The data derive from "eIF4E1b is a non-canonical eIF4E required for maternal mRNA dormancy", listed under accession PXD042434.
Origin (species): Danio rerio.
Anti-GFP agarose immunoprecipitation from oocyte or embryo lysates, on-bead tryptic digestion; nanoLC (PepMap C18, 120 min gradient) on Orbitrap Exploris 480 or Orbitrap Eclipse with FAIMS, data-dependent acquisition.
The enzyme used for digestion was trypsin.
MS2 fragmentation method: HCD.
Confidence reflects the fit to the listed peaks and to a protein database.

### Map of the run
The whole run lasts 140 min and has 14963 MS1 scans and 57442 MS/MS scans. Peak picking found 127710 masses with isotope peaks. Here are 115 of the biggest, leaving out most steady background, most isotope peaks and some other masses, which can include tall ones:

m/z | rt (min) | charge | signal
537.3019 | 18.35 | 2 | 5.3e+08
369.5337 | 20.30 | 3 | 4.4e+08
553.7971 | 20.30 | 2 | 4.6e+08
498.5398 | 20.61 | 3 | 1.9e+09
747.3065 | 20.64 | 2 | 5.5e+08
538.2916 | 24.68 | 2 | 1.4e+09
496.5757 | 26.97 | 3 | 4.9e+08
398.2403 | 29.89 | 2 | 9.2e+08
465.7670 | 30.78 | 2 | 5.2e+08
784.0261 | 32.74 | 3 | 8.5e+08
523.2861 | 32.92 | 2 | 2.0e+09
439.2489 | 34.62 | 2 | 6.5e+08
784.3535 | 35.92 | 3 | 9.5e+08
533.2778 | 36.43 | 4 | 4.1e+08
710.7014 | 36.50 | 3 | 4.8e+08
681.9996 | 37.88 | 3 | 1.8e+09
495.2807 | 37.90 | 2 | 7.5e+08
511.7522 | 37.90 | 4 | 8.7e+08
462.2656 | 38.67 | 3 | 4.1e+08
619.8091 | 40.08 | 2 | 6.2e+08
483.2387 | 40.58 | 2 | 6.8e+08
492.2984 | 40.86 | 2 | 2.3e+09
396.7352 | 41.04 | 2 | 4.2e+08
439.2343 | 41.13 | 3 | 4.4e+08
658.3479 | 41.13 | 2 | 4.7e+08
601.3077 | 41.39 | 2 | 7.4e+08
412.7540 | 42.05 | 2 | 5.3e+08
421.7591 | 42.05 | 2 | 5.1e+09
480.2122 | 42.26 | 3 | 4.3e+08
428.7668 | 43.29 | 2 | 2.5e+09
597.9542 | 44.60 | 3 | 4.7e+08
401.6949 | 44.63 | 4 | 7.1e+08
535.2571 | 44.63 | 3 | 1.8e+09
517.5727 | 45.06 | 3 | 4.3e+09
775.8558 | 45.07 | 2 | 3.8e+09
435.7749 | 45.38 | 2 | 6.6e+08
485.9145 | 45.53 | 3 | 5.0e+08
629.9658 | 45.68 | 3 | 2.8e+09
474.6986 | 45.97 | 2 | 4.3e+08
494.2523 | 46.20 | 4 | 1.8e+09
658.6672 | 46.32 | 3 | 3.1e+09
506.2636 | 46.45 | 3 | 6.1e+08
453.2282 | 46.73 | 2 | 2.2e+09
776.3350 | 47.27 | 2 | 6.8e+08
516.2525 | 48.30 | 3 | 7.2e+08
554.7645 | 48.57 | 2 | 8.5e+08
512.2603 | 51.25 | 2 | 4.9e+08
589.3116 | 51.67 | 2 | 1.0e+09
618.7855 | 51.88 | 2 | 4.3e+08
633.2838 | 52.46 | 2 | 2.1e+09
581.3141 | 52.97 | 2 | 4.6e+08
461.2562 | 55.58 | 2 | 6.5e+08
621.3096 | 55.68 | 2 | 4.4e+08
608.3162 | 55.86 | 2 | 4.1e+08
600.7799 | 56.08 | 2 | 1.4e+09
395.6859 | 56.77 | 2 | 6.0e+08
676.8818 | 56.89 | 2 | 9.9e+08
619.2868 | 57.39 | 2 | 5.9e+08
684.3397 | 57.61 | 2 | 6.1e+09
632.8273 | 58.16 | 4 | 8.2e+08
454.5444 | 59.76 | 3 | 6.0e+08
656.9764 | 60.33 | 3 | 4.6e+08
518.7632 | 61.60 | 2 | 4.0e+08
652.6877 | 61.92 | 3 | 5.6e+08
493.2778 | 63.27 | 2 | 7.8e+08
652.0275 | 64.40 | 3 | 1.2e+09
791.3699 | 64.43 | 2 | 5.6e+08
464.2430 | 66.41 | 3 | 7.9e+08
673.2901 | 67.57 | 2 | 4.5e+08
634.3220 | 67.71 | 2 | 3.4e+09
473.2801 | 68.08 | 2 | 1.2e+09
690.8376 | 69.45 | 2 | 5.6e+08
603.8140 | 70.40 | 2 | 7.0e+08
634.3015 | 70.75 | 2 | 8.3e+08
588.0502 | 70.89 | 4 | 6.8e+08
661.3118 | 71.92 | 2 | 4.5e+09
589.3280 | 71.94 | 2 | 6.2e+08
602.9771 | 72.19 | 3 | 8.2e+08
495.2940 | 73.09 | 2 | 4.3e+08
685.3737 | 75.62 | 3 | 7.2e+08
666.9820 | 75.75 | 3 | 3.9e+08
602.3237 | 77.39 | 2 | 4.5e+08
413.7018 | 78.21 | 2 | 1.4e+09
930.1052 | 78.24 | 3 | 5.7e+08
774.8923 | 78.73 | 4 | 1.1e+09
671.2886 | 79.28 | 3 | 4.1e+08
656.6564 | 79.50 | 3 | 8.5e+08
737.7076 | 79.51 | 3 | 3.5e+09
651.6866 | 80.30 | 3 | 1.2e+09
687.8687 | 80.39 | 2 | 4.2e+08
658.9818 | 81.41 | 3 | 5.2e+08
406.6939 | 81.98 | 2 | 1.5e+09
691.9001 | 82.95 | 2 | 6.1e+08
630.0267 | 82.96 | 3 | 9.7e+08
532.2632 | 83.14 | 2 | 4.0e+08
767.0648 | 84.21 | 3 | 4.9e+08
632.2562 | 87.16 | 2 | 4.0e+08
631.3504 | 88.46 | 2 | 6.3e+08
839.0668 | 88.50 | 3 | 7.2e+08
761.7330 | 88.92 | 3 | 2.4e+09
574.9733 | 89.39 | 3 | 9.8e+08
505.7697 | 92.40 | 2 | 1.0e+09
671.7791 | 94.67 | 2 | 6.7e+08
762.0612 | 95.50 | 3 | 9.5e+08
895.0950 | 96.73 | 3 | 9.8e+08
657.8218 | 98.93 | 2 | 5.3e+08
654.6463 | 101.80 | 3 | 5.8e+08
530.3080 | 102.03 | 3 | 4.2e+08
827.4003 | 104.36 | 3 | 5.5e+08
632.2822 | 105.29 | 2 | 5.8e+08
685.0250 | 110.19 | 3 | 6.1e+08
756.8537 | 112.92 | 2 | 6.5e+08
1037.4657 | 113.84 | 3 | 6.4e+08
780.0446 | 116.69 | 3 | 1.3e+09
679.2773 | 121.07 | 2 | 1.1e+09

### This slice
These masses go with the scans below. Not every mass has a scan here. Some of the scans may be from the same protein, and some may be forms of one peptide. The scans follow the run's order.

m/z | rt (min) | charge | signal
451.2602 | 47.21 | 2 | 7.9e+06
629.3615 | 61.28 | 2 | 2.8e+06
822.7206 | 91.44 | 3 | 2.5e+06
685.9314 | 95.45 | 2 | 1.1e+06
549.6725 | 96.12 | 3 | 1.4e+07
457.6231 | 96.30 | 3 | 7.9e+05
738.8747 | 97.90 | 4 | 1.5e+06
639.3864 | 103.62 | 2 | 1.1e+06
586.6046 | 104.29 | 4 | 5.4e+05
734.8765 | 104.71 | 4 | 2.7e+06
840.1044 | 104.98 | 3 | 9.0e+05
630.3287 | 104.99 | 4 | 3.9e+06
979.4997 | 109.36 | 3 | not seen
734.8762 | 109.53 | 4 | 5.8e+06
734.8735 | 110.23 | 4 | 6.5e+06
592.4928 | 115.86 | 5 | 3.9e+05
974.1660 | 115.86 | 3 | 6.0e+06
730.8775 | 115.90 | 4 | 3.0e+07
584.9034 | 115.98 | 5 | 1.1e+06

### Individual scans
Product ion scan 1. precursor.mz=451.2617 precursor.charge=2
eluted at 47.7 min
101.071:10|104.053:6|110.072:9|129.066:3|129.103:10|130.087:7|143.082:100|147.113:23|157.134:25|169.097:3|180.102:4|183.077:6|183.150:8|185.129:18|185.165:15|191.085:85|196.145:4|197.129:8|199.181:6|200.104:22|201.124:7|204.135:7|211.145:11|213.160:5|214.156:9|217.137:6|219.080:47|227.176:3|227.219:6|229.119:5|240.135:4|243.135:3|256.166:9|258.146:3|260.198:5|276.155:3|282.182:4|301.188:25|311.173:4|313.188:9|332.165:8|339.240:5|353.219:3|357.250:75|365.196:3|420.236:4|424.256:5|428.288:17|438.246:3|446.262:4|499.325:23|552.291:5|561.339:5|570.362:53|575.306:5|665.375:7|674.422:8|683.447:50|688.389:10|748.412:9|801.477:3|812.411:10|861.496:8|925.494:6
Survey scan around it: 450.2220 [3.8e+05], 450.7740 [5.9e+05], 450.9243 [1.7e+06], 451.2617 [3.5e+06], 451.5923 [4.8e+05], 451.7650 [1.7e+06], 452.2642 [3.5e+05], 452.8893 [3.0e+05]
Rank 1: SMLAAAPLK
Probability correct: 99%
Source protein: Polyadenylate-binding protein 1-like isoform X1 (pabpc1l, A0AC58G6B4)
Identified fragments:
104.053: immonium M
129.103: y1-H2O
130.087: y1-NH3
143.082: int AA
147.113: y1
157.134: int LA-CO
169.097: int AP
183.150: int PL-CO
185.129: int LA
191.085: a2
211.145: int PL
219.080: b2
240.135: int AAP
256.166: int LAA
260.198: y2
282.182: int APL
311.173: int AAAP
332.165: b3
339.240: y3-H2O
353.219: int AAPL
357.250: y3
428.288: y4
499.325: y5
570.362: y6
683.447: y7

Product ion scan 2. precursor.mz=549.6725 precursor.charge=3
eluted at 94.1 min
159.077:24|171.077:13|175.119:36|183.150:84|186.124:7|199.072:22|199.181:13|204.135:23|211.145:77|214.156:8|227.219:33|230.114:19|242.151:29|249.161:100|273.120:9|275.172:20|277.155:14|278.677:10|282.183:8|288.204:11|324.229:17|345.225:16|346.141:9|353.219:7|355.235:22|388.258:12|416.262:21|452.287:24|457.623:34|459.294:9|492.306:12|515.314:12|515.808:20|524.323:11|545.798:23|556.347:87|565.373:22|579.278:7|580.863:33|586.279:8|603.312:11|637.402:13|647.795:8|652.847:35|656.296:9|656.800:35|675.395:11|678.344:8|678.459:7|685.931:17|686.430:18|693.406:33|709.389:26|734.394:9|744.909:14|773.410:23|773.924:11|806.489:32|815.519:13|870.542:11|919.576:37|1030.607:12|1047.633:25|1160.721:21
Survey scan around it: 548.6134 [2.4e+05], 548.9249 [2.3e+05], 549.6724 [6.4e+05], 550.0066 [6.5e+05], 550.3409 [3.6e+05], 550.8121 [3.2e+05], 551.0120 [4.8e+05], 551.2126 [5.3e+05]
Rank 1: LYPLIQILHPALAGK
Probability correct: 99%
Source protein: Polyadenylate-binding protein 1-like isoform X1 (pabpc1l, A0AC58G6B4)
Identified fragments:
186.124: y2-H2O
204.135: y2
242.151: int LAG
249.161: a2
275.172: y3
277.155: b2
278.677: y6 2+
282.183: int PAL
324.229: int PLI
353.219: int PALA
355.235: int LIQ
388.258: y4
452.287: int PLIQ
457.623: y13 3+
459.294: y5
515.808: y10-NH3 2+
524.323: y10 2+
556.347: y6
565.373: int PLIQI
580.863: y11 2+
637.402: y12 2+
678.459: int PLIQIL
685.931: y13 2+
686.430: y13 2+ isotope
693.406: y7
806.489: y8
919.576: y9
1030.607: y10-NH3
1047.633: y10
1160.721: y11

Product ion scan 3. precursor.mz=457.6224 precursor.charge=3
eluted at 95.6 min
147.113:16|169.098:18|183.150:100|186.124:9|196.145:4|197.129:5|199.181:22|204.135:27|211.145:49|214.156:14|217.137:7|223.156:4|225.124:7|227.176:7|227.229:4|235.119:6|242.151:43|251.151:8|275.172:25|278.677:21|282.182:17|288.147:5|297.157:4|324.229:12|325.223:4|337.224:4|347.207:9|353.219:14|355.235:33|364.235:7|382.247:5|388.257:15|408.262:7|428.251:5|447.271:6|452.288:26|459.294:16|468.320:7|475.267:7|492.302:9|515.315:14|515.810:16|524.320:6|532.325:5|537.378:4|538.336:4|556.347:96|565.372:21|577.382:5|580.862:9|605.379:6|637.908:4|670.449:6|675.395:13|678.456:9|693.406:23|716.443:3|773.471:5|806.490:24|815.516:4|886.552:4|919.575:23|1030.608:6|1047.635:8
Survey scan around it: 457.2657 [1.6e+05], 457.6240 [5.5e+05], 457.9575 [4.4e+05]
Compared with scan 2, the neutral mass is about 276.15 Da lighter. The peaks in common include that scan's y6, y6 2+, y7, y8, y9, y10, y10 2+ and y11 2+.
Rank 1: PLIQILHPALAGK
Probability correct: 99%
Source protein: Polyadenylate-binding protein 1-like isoform X1 (pabpc1l, A0AC58G6B4)
Identified fragments:
147.113: y1
169.098: int PA
183.150: a2
186.124: y2-H2O
199.181: int LI-CO
204.135: y2
211.145: b2
214.156: int IQ-CO
223.156: int LH-CO
227.176: int LI
235.119: int HP
242.151: int IQ
251.151: int LH
275.172: y3
278.677: y6 2+
282.182: int PAL
324.229: b3
347.207: y7 2+
353.219: int PALA
355.235: int LIQ
364.235: int ILH
388.257: y4
408.262: b7 2+
452.288: b4
459.294: y5
468.320: int LIQI
492.302: b9 2+
515.810: y10-NH3 2+
524.320: y10 2+
537.378: a5
556.347: y6
565.372: b5
580.862: y11 2+
678.456: b6
693.406: y7
806.490: y8
815.516: b7
919.575: y9
1030.608: y10-NH3
1047.635: y10

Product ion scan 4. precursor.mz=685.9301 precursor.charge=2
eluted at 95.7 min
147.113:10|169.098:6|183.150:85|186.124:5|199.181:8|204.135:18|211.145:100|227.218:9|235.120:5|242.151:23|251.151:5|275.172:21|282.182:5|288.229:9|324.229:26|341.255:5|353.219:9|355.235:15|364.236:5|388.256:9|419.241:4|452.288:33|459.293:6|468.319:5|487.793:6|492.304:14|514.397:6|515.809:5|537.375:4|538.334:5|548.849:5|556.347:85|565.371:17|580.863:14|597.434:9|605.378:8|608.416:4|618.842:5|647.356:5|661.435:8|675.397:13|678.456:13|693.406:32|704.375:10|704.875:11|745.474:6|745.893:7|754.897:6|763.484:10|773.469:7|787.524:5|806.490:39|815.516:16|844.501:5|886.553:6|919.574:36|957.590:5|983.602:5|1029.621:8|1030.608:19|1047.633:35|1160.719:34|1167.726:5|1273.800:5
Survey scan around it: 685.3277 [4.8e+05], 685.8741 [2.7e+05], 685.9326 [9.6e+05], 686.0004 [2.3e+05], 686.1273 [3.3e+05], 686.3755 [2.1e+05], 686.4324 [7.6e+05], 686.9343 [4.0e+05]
The same neutral mass as scan 3, in a different charge state and at about the same time. Recurring here: that scan's y4, y5, y6, y7, y8, y9, y10 and y11 2+.
Rank 1: PLIQILHPALAGK
Probability correct: 99%
Source protein: Polyadenylate-binding protein 1-like isoform X1 (pabpc1l, A0AC58G6B4)
Identified fragments:
147.113: y1
169.098: int PA
183.150: a2
186.124: y2-H2O
204.135: y2
211.145: b2
235.120: int HP
242.151: int IQ
251.151: int LH
275.172: y3
282.182: int PAL
324.229: b3
353.219: int PALA
355.235: int LIQ
364.236: int ILH
388.256: y4
419.241: int LHPA
452.288: b4
459.293: y5
468.319: int LIQI
492.304: b9 2+
515.809: y10-NH3 2+
537.375: a5
548.849: b10 2+
556.347: y6
565.371: b5
580.863: y11 2+
661.435: b6-NH3
678.456: b6
693.406: y7
787.524: a7
806.490: y8
815.516: b7
919.574: y9
983.602: b9
1030.608: y10-NH3
1047.633: y10
1160.719: y11
1167.726: b11
1273.800: y12

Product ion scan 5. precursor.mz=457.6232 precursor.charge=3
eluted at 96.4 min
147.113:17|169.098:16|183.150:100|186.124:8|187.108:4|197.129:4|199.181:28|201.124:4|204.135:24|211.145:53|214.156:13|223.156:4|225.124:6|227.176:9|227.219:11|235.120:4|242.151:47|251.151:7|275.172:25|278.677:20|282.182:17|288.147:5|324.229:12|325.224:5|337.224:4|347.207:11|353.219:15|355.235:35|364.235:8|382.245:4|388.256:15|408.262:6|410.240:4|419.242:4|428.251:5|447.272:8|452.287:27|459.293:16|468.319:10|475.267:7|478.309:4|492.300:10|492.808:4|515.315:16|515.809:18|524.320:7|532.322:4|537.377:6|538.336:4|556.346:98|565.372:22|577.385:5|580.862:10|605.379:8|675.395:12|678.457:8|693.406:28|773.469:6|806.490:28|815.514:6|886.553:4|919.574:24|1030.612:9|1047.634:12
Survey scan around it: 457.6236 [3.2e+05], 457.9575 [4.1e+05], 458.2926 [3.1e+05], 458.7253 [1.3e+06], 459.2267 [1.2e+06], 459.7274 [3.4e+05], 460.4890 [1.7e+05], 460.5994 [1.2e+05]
The same neutral mass as scan 4, in a different charge state. Recurring here: scan 4's y4, y5, y6, y7, y8, y9, y10 and y11 2+.
Rank 1: PLIQILHPALAGK
Probability correct: 99%
Source protein: Polyadenylate-binding protein 1-like isoform X1 (pabpc1l, A0AC58G6B4)
Identified fragments:
147.113: y1
169.098: int PA
183.150: a2
186.124: y2-H2O
187.108: y2-NH3
199.181: int LI-CO
204.135: y2
211.145: b2
214.156: int IQ-CO
223.156: int LH-CO
227.176: int LI
235.120: int HP
242.151: int IQ
251.151: int LH
275.172: y3
278.677: y6 2+
282.182: int PAL
324.229: b3
347.207: y7 2+
353.219: int PALA
355.235: int LIQ
364.235: int ILH
388.256: y4
408.262: b7 2+
410.240: int PALAG
419.242: int LHPA
452.287: b4
459.293: y5
468.319: int LIQI
515.809: y10-NH3 2+
524.320: y10 2+
537.377: a5
556.346: y6
565.372: b5
580.862: y11 2+
678.457: b6
693.406: y7
806.490: y8
815.514: b7
919.574: y9
1030.612: y10-NH3
1047.634: y10

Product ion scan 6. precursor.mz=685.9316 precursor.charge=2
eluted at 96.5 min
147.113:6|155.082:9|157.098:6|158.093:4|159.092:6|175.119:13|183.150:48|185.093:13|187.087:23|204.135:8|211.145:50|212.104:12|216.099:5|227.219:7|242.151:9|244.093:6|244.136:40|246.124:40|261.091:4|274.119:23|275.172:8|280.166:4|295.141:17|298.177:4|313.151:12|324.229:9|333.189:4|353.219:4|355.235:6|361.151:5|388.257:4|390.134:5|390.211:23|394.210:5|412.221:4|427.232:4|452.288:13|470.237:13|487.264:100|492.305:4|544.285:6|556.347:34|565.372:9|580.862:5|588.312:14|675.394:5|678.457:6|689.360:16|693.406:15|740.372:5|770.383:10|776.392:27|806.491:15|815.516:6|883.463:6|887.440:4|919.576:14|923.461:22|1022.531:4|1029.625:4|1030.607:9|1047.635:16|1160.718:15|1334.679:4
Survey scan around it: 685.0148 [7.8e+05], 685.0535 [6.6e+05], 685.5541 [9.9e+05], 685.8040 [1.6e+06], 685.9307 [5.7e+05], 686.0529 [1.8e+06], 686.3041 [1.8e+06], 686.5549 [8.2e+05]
The same neutral mass as scan 5, at another charge and at about the same time. Shared peaks include scan 5's y3, y4, y6, y7, y8, y9, y10 and y11 2+.
Rank 1: PLIQILHPALAGK
Probability correct: 99%
Source protein: Polyadenylate-binding protein 1-like isoform X1 (pabpc1l, A0AC58G6B4)
Identified fragments:
147.113: y1
183.150: a2
204.135: y2
211.145: b2
242.151: int LAG
275.172: y3
324.229: b3
353.219: int PALA
355.235: int LIQ
388.257: y4
452.288: b4
492.305: b9 2+
556.347: y6
565.372: b5
580.862: y11 2+
678.457: b6
693.406: y7
806.491: y8
815.516: b7
919.576: y9
1030.607: y10-NH3
1047.635: y10
1160.718: y11

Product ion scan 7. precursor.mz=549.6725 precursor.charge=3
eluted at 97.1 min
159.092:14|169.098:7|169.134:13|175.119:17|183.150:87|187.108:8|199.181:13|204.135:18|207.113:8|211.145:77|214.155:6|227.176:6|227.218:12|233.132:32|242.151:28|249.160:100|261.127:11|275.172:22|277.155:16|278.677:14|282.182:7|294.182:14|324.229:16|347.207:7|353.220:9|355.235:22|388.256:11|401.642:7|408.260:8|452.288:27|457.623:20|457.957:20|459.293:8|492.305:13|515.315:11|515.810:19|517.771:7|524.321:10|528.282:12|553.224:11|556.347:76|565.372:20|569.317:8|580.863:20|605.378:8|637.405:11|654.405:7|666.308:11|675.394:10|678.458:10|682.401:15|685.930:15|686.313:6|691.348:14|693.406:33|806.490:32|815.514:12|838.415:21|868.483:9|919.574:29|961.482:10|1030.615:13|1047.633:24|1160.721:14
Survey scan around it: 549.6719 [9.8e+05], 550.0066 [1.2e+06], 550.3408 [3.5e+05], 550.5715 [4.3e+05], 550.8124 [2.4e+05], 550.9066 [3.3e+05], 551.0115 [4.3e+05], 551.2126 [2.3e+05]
Same precursor as scan 2, but 3 min later. Shared peaks include scan 2's y9, y10, y10 2+, y11, y11 2+, y12 2+, y13 2+ and y13 3+.
Rank 1: LYPLIQILHPALAGK
Probability correct: 99%
Source protein: Polyadenylate-binding protein 1-like isoform X1 (pabpc1l, A0AC58G6B4)
Identified fragments:
169.098: int PA
183.150: int PL-CO
187.108: y2-NH3
199.181: int LI-CO
204.135: y2
211.145: int PL
214.155: int IQ-CO
227.176: int LI
242.151: int IQ
249.160: a2
275.172: y3
277.155: b2
278.677: y6 2+
282.182: int PAL
324.229: int PLI
347.207: y7 2+
353.220: int PALA
355.235: int LIQ
388.256: y4
452.288: int PLIQ
457.623: y13 3+
457.957: y13 3+ isotope
459.293: y5
515.810: y10-NH3 2+
524.321: y10 2+
556.347: y6
565.372: int PLIQI
580.863: y11 2+
637.405: y12 2+
678.458: int PLIQIL
685.930: y13 2+
693.406: y7
806.490: y8
919.574: y9
1030.615: y10-NH3
1047.633: y10
1160.721: y11

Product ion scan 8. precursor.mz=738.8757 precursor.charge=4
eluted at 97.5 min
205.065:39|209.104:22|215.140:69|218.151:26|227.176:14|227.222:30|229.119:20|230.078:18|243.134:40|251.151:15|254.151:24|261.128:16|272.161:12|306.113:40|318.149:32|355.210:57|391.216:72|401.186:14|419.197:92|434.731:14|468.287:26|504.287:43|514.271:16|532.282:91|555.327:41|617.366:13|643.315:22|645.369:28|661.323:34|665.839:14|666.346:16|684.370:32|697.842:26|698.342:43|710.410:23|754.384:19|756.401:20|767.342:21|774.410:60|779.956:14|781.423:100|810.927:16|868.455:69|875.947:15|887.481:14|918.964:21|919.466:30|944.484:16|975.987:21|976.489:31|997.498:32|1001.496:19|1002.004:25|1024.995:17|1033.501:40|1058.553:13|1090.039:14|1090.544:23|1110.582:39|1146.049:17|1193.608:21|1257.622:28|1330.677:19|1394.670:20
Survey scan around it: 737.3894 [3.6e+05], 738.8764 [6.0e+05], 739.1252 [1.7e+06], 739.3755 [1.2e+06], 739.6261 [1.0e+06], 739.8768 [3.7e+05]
Rank 1: ITGM[Oxidation]LLEIDNSELLHM[Oxidation]LESPESLHAK
Probability correct: 99%
Source protein: Polyadenylate-binding protein 1-like isoform X1 (pabpc1l, A0AC58G6B4)
Identified fragments:
205.065: int GM[Oxidation]
209.104: int HA
215.140: b2
218.151: y2
227.176: int LL
229.119: int ID
230.078: int DN
243.134: int LE
251.151: int LH
254.151: b3-H2O
261.128: int M[Oxidation]L
272.161: b3
306.113: int TGM[Oxidation]
318.149: int GM[Oxidation]L
355.210: y3
391.216: y7 2+
401.186: b4-H2O
419.197: b4
434.731: y8 2+
504.287: a5
514.271: b5-H2O
532.282: b5
555.327: y5
645.369: b6
665.839: y12-CH4SO 2+
666.346: y12-CH4SO 2+ isotope
684.370: y6
697.842: y12 2+
698.342: y12 2+ isotope
710.410: b7-CH4SO
754.384: y13 2+
756.401: b7-H2O
774.410: b7
781.423: y7
810.927: y14 2+
868.455: y8
918.964: y16 2+
919.466: y16 2+ isotope
975.987: y17 2+
976.489: y17 2+ isotope
997.498: y9
1001.496: y18-CH4SO 2+
1002.004: y18-CH4SO 2+ isotope
1024.995: y18-NH3 2+
1033.501: y18 2+
1090.039: y19 2+
1090.544: y19 2+ isotope
1110.582: y10
1146.049: y20-NH3 2+
1257.622: y11
1330.677: y12-CH4SO
1394.670: y12

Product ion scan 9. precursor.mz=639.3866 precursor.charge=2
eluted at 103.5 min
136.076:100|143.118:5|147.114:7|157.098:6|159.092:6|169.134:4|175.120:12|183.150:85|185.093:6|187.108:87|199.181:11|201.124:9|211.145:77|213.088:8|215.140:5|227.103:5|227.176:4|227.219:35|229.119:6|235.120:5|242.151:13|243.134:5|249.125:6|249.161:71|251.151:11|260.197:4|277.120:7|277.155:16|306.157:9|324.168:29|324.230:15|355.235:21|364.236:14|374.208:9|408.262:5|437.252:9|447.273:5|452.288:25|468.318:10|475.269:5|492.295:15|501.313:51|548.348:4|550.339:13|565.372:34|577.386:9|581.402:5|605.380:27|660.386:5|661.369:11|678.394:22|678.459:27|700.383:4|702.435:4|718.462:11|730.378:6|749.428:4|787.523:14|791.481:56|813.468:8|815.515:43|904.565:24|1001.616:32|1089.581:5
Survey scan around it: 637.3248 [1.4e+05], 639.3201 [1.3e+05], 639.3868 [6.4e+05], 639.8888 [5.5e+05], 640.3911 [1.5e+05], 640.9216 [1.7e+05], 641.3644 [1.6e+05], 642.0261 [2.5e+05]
Compared with scan 2, the neutral mass is about 369.24 Da lighter. Shared peaks include that scan's b2. Moved by the same mass: that scan's y6 to 187.108 (y2 here), y7 to 324.168 (y3 here), y8 to 437.252 (y4 here), y9 to 550.339 (y5 here), y10 to 678.394 (y6 here).
Rank 1: LYPLIQILHPA
Probability correct: 99%
Source protein: Polyadenylate-binding protein 1-like isoform X1 (pabpc1l, A0AC58G6B4)
Identified fragments:
136.076: immonium Y
183.150: int PL-CO
187.108: y2
199.181: int LI-CO
211.145: int PL
227.176: int LI
235.120: int HP
242.151: int IQ
249.161: a2
251.151: int LH
277.155: b2
306.157: y3-H2O
324.168: y3
324.230: int PLI
355.235: int LIQ
364.236: int ILH
374.208: b3
437.252: y4
452.288: int PLIQ
468.318: int LIQI
492.295: int QILH
501.313: y9 2+
550.339: y5
565.372: int PLIQI
661.369: y6-NH3
678.394: y6
678.459: int PLIQIL
791.481: y7
904.565: y8
1001.616: y9

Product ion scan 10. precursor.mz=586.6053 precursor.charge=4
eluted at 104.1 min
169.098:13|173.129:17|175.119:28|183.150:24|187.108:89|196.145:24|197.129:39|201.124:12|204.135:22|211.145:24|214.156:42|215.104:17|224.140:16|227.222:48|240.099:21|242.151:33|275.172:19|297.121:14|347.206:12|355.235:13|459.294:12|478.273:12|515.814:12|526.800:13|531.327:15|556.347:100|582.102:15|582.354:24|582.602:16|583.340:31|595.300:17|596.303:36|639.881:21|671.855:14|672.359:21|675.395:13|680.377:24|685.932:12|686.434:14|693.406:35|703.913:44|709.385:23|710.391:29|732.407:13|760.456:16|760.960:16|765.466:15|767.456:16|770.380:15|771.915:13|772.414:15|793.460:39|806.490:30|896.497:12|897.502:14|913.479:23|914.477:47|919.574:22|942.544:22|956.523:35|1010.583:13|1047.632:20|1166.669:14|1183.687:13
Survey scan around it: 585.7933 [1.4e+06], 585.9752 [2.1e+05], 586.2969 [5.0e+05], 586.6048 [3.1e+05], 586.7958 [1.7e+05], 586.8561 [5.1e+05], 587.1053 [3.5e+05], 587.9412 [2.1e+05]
Relative to scan 2, the neutral mass is about 696.40 Da heavier. The peaks in common include that scan's y3, y5, y6, y7, y8, y9, y10 and y13 2+.
Rank 1: QLLGERLYPLIQILHPALAGK
Probability correct: 99%
Source protein: Polyadenylate-binding protein 1-like isoform X1 (pabpc1l, A0AC58G6B4)
Identified fragments:
169.098: int PA
183.150: int PL-CO
187.108: y2-NH3
204.135: y2
211.145: int PL
214.156: a2
224.140: b2-H2O
242.151: b2
275.172: y3
347.206: y7 2+
355.235: b3
459.294: y5
478.273: b8-H2O 2+
526.800: b9-H2O 2+
556.347: y6
582.102: prec-H2O 4+
582.354: prec-NH3 4+
582.602: prec-NH3 4+ isotope
583.340: b10-H2O 2+
639.881: b11-H2O 2+
680.377: b6-NH3
685.932: y13 2+
686.434: y13 2+ isotope
693.406: y7
703.913: b12-H2O 2+
760.456: b13-H2O 2+
760.960: b13-H2O 2+ isotope
767.456: y14 2+
793.460: b7-NH3
806.490: y8
919.574: y9
956.523: b8-NH3
1047.632: y10
1166.669: b10-NH3
1183.687: b10

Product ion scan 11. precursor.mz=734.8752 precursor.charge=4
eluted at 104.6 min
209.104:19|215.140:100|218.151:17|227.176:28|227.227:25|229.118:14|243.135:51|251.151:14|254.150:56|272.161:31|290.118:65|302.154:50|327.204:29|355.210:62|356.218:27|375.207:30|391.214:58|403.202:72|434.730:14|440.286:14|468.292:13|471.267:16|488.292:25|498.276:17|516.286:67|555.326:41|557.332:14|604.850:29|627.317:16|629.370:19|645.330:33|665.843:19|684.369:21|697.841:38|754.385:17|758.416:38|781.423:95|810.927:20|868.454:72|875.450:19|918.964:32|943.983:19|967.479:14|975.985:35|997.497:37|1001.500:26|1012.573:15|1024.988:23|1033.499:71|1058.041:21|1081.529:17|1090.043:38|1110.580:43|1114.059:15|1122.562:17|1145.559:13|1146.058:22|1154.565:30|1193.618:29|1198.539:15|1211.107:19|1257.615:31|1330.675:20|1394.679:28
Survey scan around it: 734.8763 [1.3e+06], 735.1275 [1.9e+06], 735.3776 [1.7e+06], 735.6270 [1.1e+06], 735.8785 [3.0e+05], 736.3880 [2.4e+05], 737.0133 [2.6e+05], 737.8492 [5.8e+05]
Relative to scan 8, this peptide measures about 16.00 Da lighter. Recurring here: that scan's y12, y12 2+, y13 2+, y14 2+, y16 2+, y17 2+, y18 2+ and y19 2+. Shifted by that mass: scan 8's b4 to 403.202, b5 to 516.286, b6 to 629.370, b7 to 758.416.
Rank 1: ITGMLLEIDNSELLHM[Oxidation]LESPESLHAK
Probability correct: 99%
Source protein: Polyadenylate-binding protein 1-like isoform X1 (pabpc1l, A0AC58G6B4)
Identified fragments:
209.104: int HA
215.140: b2
218.151: y2
227.176: int LL
229.118: int ID
243.135: int LE
251.151: int LH
254.150: b3-H2O
272.161: b3
290.118: int TGM
302.154: int GML
355.210: y3
356.218: int LLE
375.207: a4
391.214: y7 2+
403.202: b4
434.730: y8 2+
468.292: y4
488.292: a5
498.276: b5-H2O
516.286: b5
555.326: y5
629.370: b6
665.843: y12-CH4SO 2+
684.369: y6
697.841: y12 2+
754.385: y13 2+
758.416: b7
781.423: y7
810.927: y14 2+
868.454: y8
875.450: y15 2+
918.964: y16 2+
943.983: y17-CH4SO 2+
967.479: y17-NH3 2+
975.985: y17 2+
997.497: y9
1001.500: y18-CH4SO 2+
1024.988: y18-NH3 2+
1033.499: y18 2+
1058.041: y19-CH4SO 2+
1081.529: y19-NH3 2+
1090.043: y19 2+
1110.580: y10
1122.562: y20-CH4SO 2+
1145.559: y20-H2O 2+
1146.058: y20-NH3 2+
1154.565: y20 2+
1193.618: y11-CH4SO
1211.107: y21 2+
1257.615: y11
1330.675: y12-CH4SO
1394.679: y12

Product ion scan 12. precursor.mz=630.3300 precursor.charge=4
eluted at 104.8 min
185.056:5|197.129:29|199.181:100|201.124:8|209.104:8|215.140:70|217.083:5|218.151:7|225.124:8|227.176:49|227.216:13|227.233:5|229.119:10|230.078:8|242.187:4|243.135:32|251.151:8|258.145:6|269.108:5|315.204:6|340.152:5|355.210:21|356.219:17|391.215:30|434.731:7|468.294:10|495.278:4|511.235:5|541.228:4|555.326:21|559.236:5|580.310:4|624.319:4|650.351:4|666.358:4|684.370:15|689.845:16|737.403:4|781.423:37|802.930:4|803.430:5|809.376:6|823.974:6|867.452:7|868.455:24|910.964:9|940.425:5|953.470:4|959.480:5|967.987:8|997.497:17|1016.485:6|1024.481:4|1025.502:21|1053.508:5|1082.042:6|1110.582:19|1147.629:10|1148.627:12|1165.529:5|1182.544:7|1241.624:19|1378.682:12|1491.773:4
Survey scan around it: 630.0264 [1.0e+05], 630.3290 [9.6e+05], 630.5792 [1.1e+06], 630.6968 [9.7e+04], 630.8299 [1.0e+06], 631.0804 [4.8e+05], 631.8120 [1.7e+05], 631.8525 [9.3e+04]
Compared with scan 11, this peptide measures about 418.18 Da lighter. The peaks in common include that scan's y5, y6, y7, y7 2+, y8, y8 2+, y9 and y10.
Rank 1: LLEIDNSELLHMLESPESLHAK
Probability correct: 99%
Source protein: Polyadenylate-binding protein 1-like isoform X1 (pabpc1l, A0AC58G6B4)
Identified fragments:
199.181: a2
201.124: y2-NH3
209.104: int HA
215.140: int LE-CO
217.083: int SE
218.151: y2
225.124: int LE-H2O
227.176: b2
229.119: int ID
230.078: int DN
243.135: int LE
251.151: int LH
269.108: int HM
355.210: y3
356.219: b3
391.215: y7 2+
434.731: y8 2+
468.294: y4
495.278: int LLHM
511.235: int HMLE
555.326: y5
666.358: y6-H2O
684.370: y6
689.845: y12 2+
781.423: y7
802.930: y14 2+
803.430: y14 2+ isotope
867.452: y15 2+
868.455: y8
910.964: y16 2+
959.480: y17-NH3 2+
967.987: y17 2+
997.497: y9
1025.502: y18 2+
1082.042: y19 2+
1110.582: y10
1241.624: y11
1378.682: y12
1491.773: y13

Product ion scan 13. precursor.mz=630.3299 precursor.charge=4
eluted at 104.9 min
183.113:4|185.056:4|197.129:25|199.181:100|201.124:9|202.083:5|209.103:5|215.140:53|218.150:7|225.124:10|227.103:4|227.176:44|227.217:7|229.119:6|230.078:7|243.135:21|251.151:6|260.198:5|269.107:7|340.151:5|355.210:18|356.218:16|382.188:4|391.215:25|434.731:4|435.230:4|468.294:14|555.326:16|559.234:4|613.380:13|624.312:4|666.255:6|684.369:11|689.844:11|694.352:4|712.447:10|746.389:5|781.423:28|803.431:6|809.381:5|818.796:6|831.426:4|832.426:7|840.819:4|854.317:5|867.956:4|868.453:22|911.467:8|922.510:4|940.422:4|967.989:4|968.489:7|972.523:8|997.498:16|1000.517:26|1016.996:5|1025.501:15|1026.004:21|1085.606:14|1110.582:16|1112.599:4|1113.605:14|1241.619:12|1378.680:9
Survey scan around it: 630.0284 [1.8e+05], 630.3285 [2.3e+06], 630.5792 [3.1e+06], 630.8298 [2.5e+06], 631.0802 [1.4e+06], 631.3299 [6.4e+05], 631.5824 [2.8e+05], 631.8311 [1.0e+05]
The same precursor as scan 12 and at about the same time. Recurring here: that scan's y8 2+, y9, y10, y11, y12, y12 2+, y17 2+ and y18 2+.
Rank 1: LLEIDNSELLHMLESPESLHAK
Probability correct: 99%
Source protein: Polyadenylate-binding protein 1-like isoform X1 (pabpc1l, A0AC58G6B4)
Identified fragments:
199.181: a2
201.124: y2-NH3
202.083: int NS
209.103: int HA
215.140: int LE-CO
218.150: y2
225.124: int LE-H2O
227.103: int PE
227.176: b2
229.119: int ID
230.078: int DN
243.135: int LE
251.151: int LH
269.107: int HM
355.210: y3
356.218: b3
391.215: y7 2+
434.731: y8 2+
435.230: y8 2+ isotope
468.294: y4
555.326: y5
684.369: y6
689.844: y12 2+
746.389: y13 2+
781.423: y7
868.453: y8
967.989: y17 2+
968.489: y17 2+ isotope
997.498: y9
1016.996: b18-H2O 2+
1025.501: y18 2+
1026.004: b18 2+
1110.582: y10
1241.619: y11
1378.680: y12

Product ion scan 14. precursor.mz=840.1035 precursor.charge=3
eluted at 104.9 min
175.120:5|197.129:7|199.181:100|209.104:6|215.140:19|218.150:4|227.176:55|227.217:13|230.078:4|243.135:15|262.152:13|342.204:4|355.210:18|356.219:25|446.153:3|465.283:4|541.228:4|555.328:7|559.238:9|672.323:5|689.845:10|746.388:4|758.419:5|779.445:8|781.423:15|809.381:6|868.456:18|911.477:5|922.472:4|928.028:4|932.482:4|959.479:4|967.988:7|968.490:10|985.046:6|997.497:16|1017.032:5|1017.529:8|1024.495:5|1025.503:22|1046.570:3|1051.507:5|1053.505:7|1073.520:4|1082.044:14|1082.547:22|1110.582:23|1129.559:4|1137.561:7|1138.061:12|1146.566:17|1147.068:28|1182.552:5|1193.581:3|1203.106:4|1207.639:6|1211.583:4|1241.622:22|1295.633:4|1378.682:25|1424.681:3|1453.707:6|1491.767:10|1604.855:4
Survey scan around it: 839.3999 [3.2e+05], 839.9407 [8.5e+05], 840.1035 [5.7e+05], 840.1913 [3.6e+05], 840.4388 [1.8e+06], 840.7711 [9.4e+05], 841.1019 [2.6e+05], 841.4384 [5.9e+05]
Same neutral mass as scan 13, at another charge and at about the same time. The peaks in common include scan 13's y9, y10, y11, y12, y12 2+, y13 2+, y17 2+ and y18 2+.
Rank 1: LLEIDNSELLHMLESPESLHAK
Probability correct: 99%
Source protein: Polyadenylate-binding protein 1-like isoform X1 (pabpc1l, A0AC58G6B4)
Identified fragments:
199.181: a2
209.104: int HA
215.140: int LE-CO
218.150: y2
227.176: b2
230.078: int DN
243.135: int LE
355.210: y3
356.219: b3
446.153: int DNSE
555.328: y5
689.845: y12 2+
746.388: y13 2+
781.423: y7
868.456: y8
959.479: y17-NH3 2+
967.988: y17 2+
968.490: y17 2+ isotope
997.497: y9
1025.503: y18 2+
1082.044: y19 2+
1082.547: b19 2+
1110.582: y10
1137.561: y20-H2O 2+
1138.061: y20-NH3 2+
1146.566: y20 2+
1147.068: y20 2+ isotope
1203.106: y21 2+
1241.622: y11
1378.682: y12
1491.767: y13
1604.855: y14

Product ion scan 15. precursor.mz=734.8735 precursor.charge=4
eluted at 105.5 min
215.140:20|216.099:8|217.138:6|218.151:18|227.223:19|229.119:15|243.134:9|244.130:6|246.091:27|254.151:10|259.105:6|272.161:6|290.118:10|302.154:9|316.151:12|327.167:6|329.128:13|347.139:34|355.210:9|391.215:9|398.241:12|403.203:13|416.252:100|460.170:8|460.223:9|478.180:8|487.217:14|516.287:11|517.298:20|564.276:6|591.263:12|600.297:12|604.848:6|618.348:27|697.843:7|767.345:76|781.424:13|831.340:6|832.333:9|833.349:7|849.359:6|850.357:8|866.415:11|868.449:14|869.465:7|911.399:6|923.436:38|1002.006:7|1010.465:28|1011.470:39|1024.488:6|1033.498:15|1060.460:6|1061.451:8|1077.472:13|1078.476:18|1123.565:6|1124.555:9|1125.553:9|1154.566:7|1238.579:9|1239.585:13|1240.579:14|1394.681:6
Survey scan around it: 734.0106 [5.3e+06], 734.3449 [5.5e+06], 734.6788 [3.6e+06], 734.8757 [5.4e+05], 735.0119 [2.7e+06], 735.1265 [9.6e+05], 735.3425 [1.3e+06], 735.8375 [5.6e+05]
The same precursor as scan 11. Shared peaks include that scan's y3, y7, y7 2+, y8, y12, y12 2+, y18 2+ and y20 2+.
Rank 1: ITGMLLEIDNSELLHM[Oxidation]LESPESLHAK
Probability correct: 90%
Source protein: Polyadenylate-binding protein 1-like isoform X1 (pabpc1l, A0AC58G6B4)
Identified fragments:
215.140: b2
218.151: y2
254.151: b3-H2O
272.161: b3
290.118: int TGM
302.154: int GML
355.210: y3
391.215: y7 2+
403.203: b4
516.287: b5
564.276: int PESLH
697.843: y12 2+
781.424: y7
868.449: y8
1024.488: y18-H2O 2+
1033.498: y18 2+
1154.566: y20 2+
1394.681: y12

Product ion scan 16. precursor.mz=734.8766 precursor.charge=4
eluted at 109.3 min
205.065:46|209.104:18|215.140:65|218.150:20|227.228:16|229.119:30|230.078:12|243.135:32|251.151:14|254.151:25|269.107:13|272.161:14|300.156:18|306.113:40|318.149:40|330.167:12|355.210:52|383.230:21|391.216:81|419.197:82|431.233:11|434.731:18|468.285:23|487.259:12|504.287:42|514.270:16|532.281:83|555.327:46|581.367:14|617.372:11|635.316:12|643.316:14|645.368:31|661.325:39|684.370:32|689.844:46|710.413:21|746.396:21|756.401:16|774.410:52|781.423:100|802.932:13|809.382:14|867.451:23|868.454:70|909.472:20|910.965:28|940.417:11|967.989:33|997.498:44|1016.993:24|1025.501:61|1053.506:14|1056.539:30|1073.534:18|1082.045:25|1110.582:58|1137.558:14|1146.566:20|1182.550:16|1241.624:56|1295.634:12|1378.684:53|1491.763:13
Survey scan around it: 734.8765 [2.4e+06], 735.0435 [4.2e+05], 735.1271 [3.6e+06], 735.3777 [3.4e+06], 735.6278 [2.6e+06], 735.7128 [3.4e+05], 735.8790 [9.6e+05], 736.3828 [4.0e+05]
The same precursor as scan 11, but 5 min later. A modification may sit on another residue here, which would move the fragments between the two sites. The peaks in common include scan 11's y5, y6, y7, y7 2+, y8, y8 2+, y9 and y10.
Rank 1: ITGM[Oxidation]LLEIDNSELLHMLESPESLHAK
Probability correct: 99%
Source protein: Polyadenylate-binding protein 1-like isoform X1 (pabpc1l, A0AC58G6B4)
Identified fragments:
205.065: int GM[Oxidation]
209.104: int HA
215.140: b2
218.150: y2
229.119: int ID
230.078: int DN
243.135: int LE
251.151: int LH
254.151: b3-H2O
269.107: int HM
272.161: b3
306.113: int TGM[Oxidation]
318.149: int GM[Oxidation]L
330.167: int SEL
355.210: y3
391.216: y7 2+
419.197: b4
431.233: int GM[Oxidation]LL
434.731: y8 2+
468.285: b5-CH4SO
504.287: a5
514.270: b5-H2O
532.281: b5
555.327: y5
581.367: b6-CH4SO
617.372: a6
635.316: int PESLHA
645.368: b6
684.370: y6
689.844: y12 2+
710.413: b7-CH4SO
756.401: b7-H2O
774.410: b7
781.423: y7
802.932: y14 2+
867.451: y15 2+
868.454: y8
910.965: y16 2+
967.989: y17 2+
997.498: y9
1016.993: y18-NH3 2+
1025.501: y18 2+
1073.534: y19-NH3 2+
1082.045: y19 2+
1110.582: y10
1137.558: y20-H2O 2+
1146.566: y20 2+
1241.624: y11
1378.684: y12
1491.763: y13

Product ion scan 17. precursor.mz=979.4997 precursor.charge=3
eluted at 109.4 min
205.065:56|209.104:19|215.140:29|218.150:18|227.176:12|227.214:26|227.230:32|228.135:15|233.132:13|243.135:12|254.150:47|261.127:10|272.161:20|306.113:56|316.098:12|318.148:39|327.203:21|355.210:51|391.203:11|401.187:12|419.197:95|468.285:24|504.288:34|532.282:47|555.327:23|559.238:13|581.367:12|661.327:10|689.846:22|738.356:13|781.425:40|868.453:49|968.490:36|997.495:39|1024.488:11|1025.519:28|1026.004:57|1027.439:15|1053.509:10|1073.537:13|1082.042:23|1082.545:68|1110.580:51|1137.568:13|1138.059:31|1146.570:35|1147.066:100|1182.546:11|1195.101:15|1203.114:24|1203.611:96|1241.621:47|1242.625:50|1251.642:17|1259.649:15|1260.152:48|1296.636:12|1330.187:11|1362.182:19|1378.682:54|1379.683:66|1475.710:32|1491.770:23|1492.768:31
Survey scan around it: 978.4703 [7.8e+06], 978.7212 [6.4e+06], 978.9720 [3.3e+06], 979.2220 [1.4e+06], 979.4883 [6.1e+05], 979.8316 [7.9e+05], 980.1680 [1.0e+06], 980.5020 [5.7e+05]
Same neutral mass as scan 16, in a different charge state and at about the same time. Shared peaks include scan 16's y9, y10, y11, y12, y12 2+, y13, y19 2+ and y20 2+.
Rank 1: ITGM[Oxidation]LLEIDNSELLHMLESPESLHAK
Probability correct: 99%
Source protein: Polyadenylate-binding protein 1-like isoform X1 (pabpc1l, A0AC58G6B4)
Identified fragments:
205.065: int GM[Oxidation]
209.104: int HA
215.140: b2
218.150: y2
227.176: int LL
233.132: int M[Oxidation]L-CO
243.135: int LE
254.150: b3-H2O
261.127: int M[Oxidation]L
272.161: b3
306.113: int TGM[Oxidation]
318.148: int GM[Oxidation]L
355.210: y3
391.203: a4
401.187: b4-H2O
419.197: b4
468.285: b5-CH4SO
504.288: a5
532.282: b5
555.327: y5
581.367: b6-CH4SO
689.846: y12 2+
781.425: y7
868.453: y8
997.495: y9
1026.004: b18-H2O 2+
1073.537: y19-NH3 2+
1082.042: y19 2+
1110.580: y10
1137.568: y20-H2O 2+
1138.059: y20-NH3 2+
1146.570: y20 2+
1203.114: y21 2+
1241.621: y11
1242.625: y11 isotope
1259.649: y22 2+
1378.682: y12
1379.683: y12 isotope
1491.770: y13
1492.768: y13 isotope

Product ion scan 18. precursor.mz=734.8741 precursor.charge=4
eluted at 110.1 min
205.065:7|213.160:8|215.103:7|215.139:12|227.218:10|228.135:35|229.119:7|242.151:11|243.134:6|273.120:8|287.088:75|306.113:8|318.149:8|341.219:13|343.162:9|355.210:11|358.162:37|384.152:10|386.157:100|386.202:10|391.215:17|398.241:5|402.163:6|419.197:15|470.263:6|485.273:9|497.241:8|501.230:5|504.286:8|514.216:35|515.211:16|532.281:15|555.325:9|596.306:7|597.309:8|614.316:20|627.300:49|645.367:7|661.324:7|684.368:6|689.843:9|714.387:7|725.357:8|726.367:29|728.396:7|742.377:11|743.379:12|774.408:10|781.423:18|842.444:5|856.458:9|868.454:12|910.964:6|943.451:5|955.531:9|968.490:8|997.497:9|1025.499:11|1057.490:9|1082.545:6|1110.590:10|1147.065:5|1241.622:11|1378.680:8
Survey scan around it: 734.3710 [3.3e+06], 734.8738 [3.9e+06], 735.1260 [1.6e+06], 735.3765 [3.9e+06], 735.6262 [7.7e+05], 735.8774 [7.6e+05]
The same precursor as scan 15, but 5 min later. A modification may sit on another residue here, which would move the fragments between the two sites. The peaks in common include that scan's b2, y3, y7, y7 2+ and y8.
Rank 1: ITGM[Oxidation]LLEIDNSELLHMLESPESLHAK
Probability correct: 99%
Source protein: Polyadenylate-binding protein 1-like isoform X1 (pabpc1l, A0AC58G6B4)
Identified fragments:
215.139: b2
306.113: int TGM[Oxidation]
318.149: int GM[Oxidation]L
343.162: int IDN
355.210: y3
358.162: int EID
391.215: y7 2+
419.197: b4
504.286: a5
532.281: b5
555.325: y5
645.367: b6
684.368: y6
689.843: y12 2+
774.408: b7
781.423: y7
868.454: y8
910.964: y16 2+
997.497: y9
1025.499: y18 2+
1110.590: y10
1241.622: y11
1378.680: y12

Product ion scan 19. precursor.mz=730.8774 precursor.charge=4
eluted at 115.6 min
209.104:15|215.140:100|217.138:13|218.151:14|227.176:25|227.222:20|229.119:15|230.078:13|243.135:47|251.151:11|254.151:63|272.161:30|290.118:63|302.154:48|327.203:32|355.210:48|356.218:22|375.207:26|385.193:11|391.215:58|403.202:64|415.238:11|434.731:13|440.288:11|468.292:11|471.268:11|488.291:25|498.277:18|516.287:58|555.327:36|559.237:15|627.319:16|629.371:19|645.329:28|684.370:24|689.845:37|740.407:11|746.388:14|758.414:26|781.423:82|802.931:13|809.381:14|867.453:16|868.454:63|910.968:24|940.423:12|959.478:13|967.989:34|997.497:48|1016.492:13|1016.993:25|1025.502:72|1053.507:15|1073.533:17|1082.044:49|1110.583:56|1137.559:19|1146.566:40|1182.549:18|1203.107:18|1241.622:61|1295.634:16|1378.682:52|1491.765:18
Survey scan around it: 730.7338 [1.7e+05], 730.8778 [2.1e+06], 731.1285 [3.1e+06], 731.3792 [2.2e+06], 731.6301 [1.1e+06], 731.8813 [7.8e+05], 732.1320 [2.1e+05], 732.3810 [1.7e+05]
Relative to scan 15, this peptide measures about 15.98 Da lighter. The peaks in common include scan 15's b3, b4, b5, y2, y3, y7, y7 2+ and y8. Shifted by that mass, divided by the ion's charge: scan 15's y12 to 1378.682, y12 2+ to 689.845, y18 2+ to 1025.502, y20 2+ to 1146.566.
Rank 1: ITGMLLEIDNSELLHMLESPESLHAK
Probability correct: 99%
Source protein: Polyadenylate-binding protein 1-like isoform X1 (pabpc1l, A0AC58G6B4)
Identified fragments:
209.104: int HA
215.140: b2
218.151: y2
227.176: int LL
229.119: int ID
230.078: int DN
243.135: int LE
251.151: int LH
254.151: b3-H2O
272.161: b3
290.118: int TGM
302.154: int GML
355.210: y3
356.218: int LLE
375.207: a4
385.193: b4-H2O
391.215: y7 2+
403.202: b4
415.238: int GMLL
434.731: y8 2+
468.292: y4
488.291: a5
498.277: b5-H2O
516.287: b5
555.327: y5
629.371: b6
684.370: y6
689.845: y12 2+
740.407: b7-H2O
746.388: y13 2+
758.414: b7
781.423: y7
802.931: y14 2+
867.453: y15 2+
868.454: y8
910.968: y16 2+
959.478: y17-NH3 2+
967.989: y17 2+
997.497: y9
1016.492: y18-H2O 2+
1016.993: y18-NH3 2+
1025.502: y18 2+
1073.533: y19-NH3 2+
1082.044: y19 2+
1110.583: y10
1137.559: y20-H2O 2+
1146.566: y20 2+
1203.107: y21 2+
1241.622: y11
1378.682: y12
1491.765: y13

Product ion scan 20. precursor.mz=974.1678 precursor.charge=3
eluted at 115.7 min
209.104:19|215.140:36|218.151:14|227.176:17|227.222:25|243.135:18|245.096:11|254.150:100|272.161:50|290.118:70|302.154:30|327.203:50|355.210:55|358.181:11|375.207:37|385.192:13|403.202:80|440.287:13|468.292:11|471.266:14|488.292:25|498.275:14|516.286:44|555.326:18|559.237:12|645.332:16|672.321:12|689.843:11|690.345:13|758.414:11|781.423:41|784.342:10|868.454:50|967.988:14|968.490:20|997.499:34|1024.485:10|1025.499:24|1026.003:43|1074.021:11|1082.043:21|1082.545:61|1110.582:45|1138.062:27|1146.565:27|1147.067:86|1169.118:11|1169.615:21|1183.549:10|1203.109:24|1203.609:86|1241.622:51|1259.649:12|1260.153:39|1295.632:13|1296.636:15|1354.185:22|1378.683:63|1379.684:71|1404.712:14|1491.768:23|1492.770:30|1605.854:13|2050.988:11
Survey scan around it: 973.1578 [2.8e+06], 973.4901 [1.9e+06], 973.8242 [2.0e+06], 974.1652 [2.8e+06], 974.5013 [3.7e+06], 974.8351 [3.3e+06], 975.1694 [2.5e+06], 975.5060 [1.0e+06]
The same neutral mass as scan 19, at another charge and at about the same time. The peaks in common include scan 19's y12, y12 2+, y13, y17 2+, y18 2+, y19 2+, y20 2+ and y21 2+.
Rank 1: ITGMLLEIDNSELLHMLESPESLHAK
Probability correct: 99%
Source protein: Polyadenylate-binding protein 1-like isoform X1 (pabpc1l, A0AC58G6B4)
Identified fragments:
209.104: int HA
215.140: b2
218.151: y2
227.176: int LL
243.135: int LE
254.150: b3-H2O
272.161: b3
290.118: int TGM
302.154: int GML
355.210: y3
375.207: a4
385.192: b4-H2O
403.202: b4
468.292: y4
488.292: a5
498.275: b5-H2O
516.286: b5
555.326: y5
689.843: y12 2+
690.345: y12 2+ isotope
758.414: b7
781.423: y7
868.454: y8
967.988: y17 2+
968.490: prec-NH3 3+
997.499: y9
1025.499: y18 2+
1026.003: y18 2+ isotope
1082.043: y19 2+
1110.582: y10
1138.062: y20-NH3 2+
1146.565: y20 2+
1203.109: y21 2+
1241.622: y11
1259.649: y22 2+
1378.683: y12
1379.684: y12 isotope
1491.768: y13
1492.770: y13 isotope

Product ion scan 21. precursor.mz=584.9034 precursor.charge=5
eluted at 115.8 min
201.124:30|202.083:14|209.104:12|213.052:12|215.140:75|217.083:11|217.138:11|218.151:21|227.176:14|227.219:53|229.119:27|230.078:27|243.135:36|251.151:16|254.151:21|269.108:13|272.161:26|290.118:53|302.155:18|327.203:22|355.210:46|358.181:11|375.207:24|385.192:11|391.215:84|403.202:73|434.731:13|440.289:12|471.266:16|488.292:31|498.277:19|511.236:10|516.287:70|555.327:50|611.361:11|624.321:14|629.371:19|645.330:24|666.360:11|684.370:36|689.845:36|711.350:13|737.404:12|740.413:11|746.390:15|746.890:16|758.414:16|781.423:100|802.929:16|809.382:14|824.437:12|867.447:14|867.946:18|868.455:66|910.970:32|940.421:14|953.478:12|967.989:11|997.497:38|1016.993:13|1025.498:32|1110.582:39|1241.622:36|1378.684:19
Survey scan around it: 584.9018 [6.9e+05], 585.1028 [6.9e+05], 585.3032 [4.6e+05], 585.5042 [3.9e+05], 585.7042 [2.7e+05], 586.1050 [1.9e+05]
The same neutral mass as scan 19, in a different charge state and at about the same time. The peaks in common include scan 19's y12, y12 2+, y13 2+, y14 2+, y15 2+, y16 2+, y17 2+ and y18 2+.
Rank 1: ITGMLLEIDNSELLHMLESPESLHAK
Probability correct: 99%
Source protein: Polyadenylate-binding protein 1-like isoform X1 (pabpc1l, A0AC58G6B4)
Identified fragments:
201.124: y2-NH3
202.083: int NS
209.104: int HA
215.140: b2
217.083: int SE
218.151: y2
227.176: int LL
229.119: int ID
230.078: int DN
243.135: int LE
251.151: int LH
254.151: b3-H2O
269.108: int HM
272.161: b3
290.118: int TGM
302.155: int GML
355.210: y3
375.207: a4
385.192: b4-H2O
391.215: y7 2+
403.202: b4
434.731: y8 2+
488.292: a5
498.277: b5-H2O
511.236: int HMLE
516.287: b5
555.327: y5
611.361: b6-H2O
629.371: b6
666.360: y6-H2O
684.370: y6
689.845: y12 2+
746.390: y13 2+
746.890: y13 2+ isotope
758.414: b7
781.423: y7
802.929: y14 2+
867.447: y15 2+
867.946: y15 2+ isotope
868.455: y8
910.970: y16 2+
967.989: y17 2+
997.497: y9
1016.993: y18-NH3 2+
1025.498: y18 2+
1110.582: y10
1241.622: y11
1378.684: y12

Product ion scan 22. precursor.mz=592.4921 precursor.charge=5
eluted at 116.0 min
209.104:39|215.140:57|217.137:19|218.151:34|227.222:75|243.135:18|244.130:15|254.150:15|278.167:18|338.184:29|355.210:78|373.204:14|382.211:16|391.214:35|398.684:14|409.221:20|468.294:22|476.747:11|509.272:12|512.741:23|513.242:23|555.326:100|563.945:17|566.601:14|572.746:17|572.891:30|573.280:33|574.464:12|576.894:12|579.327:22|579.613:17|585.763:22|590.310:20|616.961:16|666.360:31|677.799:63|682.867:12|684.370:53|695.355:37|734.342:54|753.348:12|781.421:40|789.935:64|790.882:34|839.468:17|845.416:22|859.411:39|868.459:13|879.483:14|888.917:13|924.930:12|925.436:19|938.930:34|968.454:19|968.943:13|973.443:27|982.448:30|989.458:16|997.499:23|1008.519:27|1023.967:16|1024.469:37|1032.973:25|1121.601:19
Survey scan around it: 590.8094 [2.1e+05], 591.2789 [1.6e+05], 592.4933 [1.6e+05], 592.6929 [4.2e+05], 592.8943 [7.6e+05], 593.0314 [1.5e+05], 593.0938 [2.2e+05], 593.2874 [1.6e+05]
Rank 1: ITGMLLEIDNSELLHMLESPESLHAK, carrying a calcium ion in place of two protons (+37.947 Da) at an undetermined site
Probability correct: 40%
Source protein: Polyadenylate-binding protein 1-like isoform X1 (pabpc1l, A0AC58G6B4), if the peptide is right
Identified fragments:
215.140: b2
218.151: y2
254.150: b3-H2O
278.167: y5 2+
338.184: y3-NH3
355.210: y3
382.211: y7-H2O 2+
391.214: y7 2+
409.221: int SLHA
468.294: y4
555.326: y5
666.360: y6-H2O
684.370: y6
781.421: y7
859.411: b15 2+
868.459: y8
924.930: b16 2+
925.436: b16 2+ isotope
997.499: y9
1024.469: b9

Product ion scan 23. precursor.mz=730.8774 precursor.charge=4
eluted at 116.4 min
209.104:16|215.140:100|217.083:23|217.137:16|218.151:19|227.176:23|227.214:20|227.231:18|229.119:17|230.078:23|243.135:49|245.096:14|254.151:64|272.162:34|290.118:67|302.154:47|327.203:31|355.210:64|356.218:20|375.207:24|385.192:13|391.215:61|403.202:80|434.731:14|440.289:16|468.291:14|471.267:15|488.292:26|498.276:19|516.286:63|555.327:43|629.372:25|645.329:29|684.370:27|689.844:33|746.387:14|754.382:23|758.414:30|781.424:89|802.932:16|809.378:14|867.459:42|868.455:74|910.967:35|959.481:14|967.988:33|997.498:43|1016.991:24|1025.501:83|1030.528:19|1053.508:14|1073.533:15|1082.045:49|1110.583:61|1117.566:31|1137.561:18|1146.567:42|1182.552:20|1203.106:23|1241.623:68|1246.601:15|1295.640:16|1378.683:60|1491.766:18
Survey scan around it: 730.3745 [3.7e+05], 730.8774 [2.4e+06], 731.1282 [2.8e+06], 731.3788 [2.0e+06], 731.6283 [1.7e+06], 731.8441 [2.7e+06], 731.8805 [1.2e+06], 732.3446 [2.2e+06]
Same precursor as scan 19. The peaks in common include scan 19's y13 2+, y14 2+, y16 2+, y17 2+, y18 2+, y19 2+, y20 2+ and y21 2+.
Rank 1: ITGMLLEIDNSELLHMLESPESLHAK
Probability correct: 99%
Source protein: Polyadenylate-binding protein 1-like isoform X1 (pabpc1l, A0AC58G6B4)
Identified fragments:
209.104: int HA
215.140: b2
218.151: y2
227.176: int LL
229.119: int ID
230.078: int DN
243.135: int LE
254.151: b3-H2O
272.162: b3
290.118: int TGM
302.154: int GML
355.210: y3
356.218: int LLE
375.207: a4
385.192: b4-H2O
391.215: y7 2+
403.202: b4
434.731: y8 2+
468.291: y4
488.292: a5
498.276: b5-H2O
516.286: b5
555.327: y5
629.372: b6
684.370: y6
689.844: y12 2+
746.387: y13 2+
758.414: b7
781.424: y7
802.932: y14 2+
868.455: y8
910.967: y16 2+
959.481: y17-NH3 2+
967.988: y17 2+
997.498: y9
1016.991: y18-NH3 2+
1025.501: y18 2+
1073.533: y19-NH3 2+
1082.045: y19 2+
1110.583: y10
1137.561: y20-H2O 2+
1146.567: y20 2+
1203.106: y21 2+
1241.623: y11
1378.683: y12
1491.766: y13
Probably mixed in: DTESYLDLFTMK, charge 2, m/z 731.84; its peaks: b2 217.083, y6 754.382, y8 1030.528, y9 1117.566, y10 1246.601

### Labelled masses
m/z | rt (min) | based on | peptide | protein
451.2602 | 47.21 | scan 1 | SMLAAAPLK | pabpc1l
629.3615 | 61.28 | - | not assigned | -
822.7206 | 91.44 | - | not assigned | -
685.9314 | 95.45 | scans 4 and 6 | PLIQILHPALAGK | pabpc1l
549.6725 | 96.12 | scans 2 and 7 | LYPLIQILHPALAGK | pabpc1l
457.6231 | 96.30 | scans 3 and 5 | PLIQILHPALAGK | pabpc1l
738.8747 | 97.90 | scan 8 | ITGM[Oxidation]LLEIDNSELLHM[Oxidation]LESPESLHAK | pabpc1l
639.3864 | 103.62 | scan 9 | LYPLIQILHPA | pabpc1l
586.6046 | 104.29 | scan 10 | QLLGERLYPLIQILHPALAGK | pabpc1l
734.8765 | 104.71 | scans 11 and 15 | ITGMLLEIDNSELLHM[Oxidation]LESPESLHAK | pabpc1l
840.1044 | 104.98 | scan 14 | LLEIDNSELLHMLESPESLHAK | pabpc1l
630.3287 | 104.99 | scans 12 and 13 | LLEIDNSELLHMLESPESLHAK | pabpc1l
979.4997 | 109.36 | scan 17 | ITGM[Oxidation]LLEIDNSELLHMLESPESLHAK | pabpc1l
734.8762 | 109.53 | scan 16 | ITGM[Oxidation]LLEIDNSELLHMLESPESLHAK | pabpc1l
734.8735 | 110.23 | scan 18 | ITGM[Oxidation]LLEIDNSELLHMLESPESLHAK | pabpc1l
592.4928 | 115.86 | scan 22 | ITGMLLEIDNSELLHMLESPESLHAK + a calcium ion in place of two protons (+37.947 Da) (site open) (only a guess) | pabpc1l, if the peptide is right
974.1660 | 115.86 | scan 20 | ITGMLLEIDNSELLHMLESPESLHAK | pabpc1l
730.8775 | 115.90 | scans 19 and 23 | ITGMLLEIDNSELLHMLESPESLHAK | pabpc1l
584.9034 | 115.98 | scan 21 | ITGMLLEIDNSELLHMLESPESLHAK | pabpc1l

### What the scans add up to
- Scans 1, 2, 3, 4, 5, 6, 7, 8, 9, 10, 11, 12, 13, 14, 15, 16, 17, 18, 19, 20, 21 and 23: 7 peptides of Polyadenylate-binding protein 1-like isoform X1 (pabpc1l, A0AC58G6B4). These scans cover residues 543-551 and 555-601 of its 620 residues. Scan 22 may belong here too.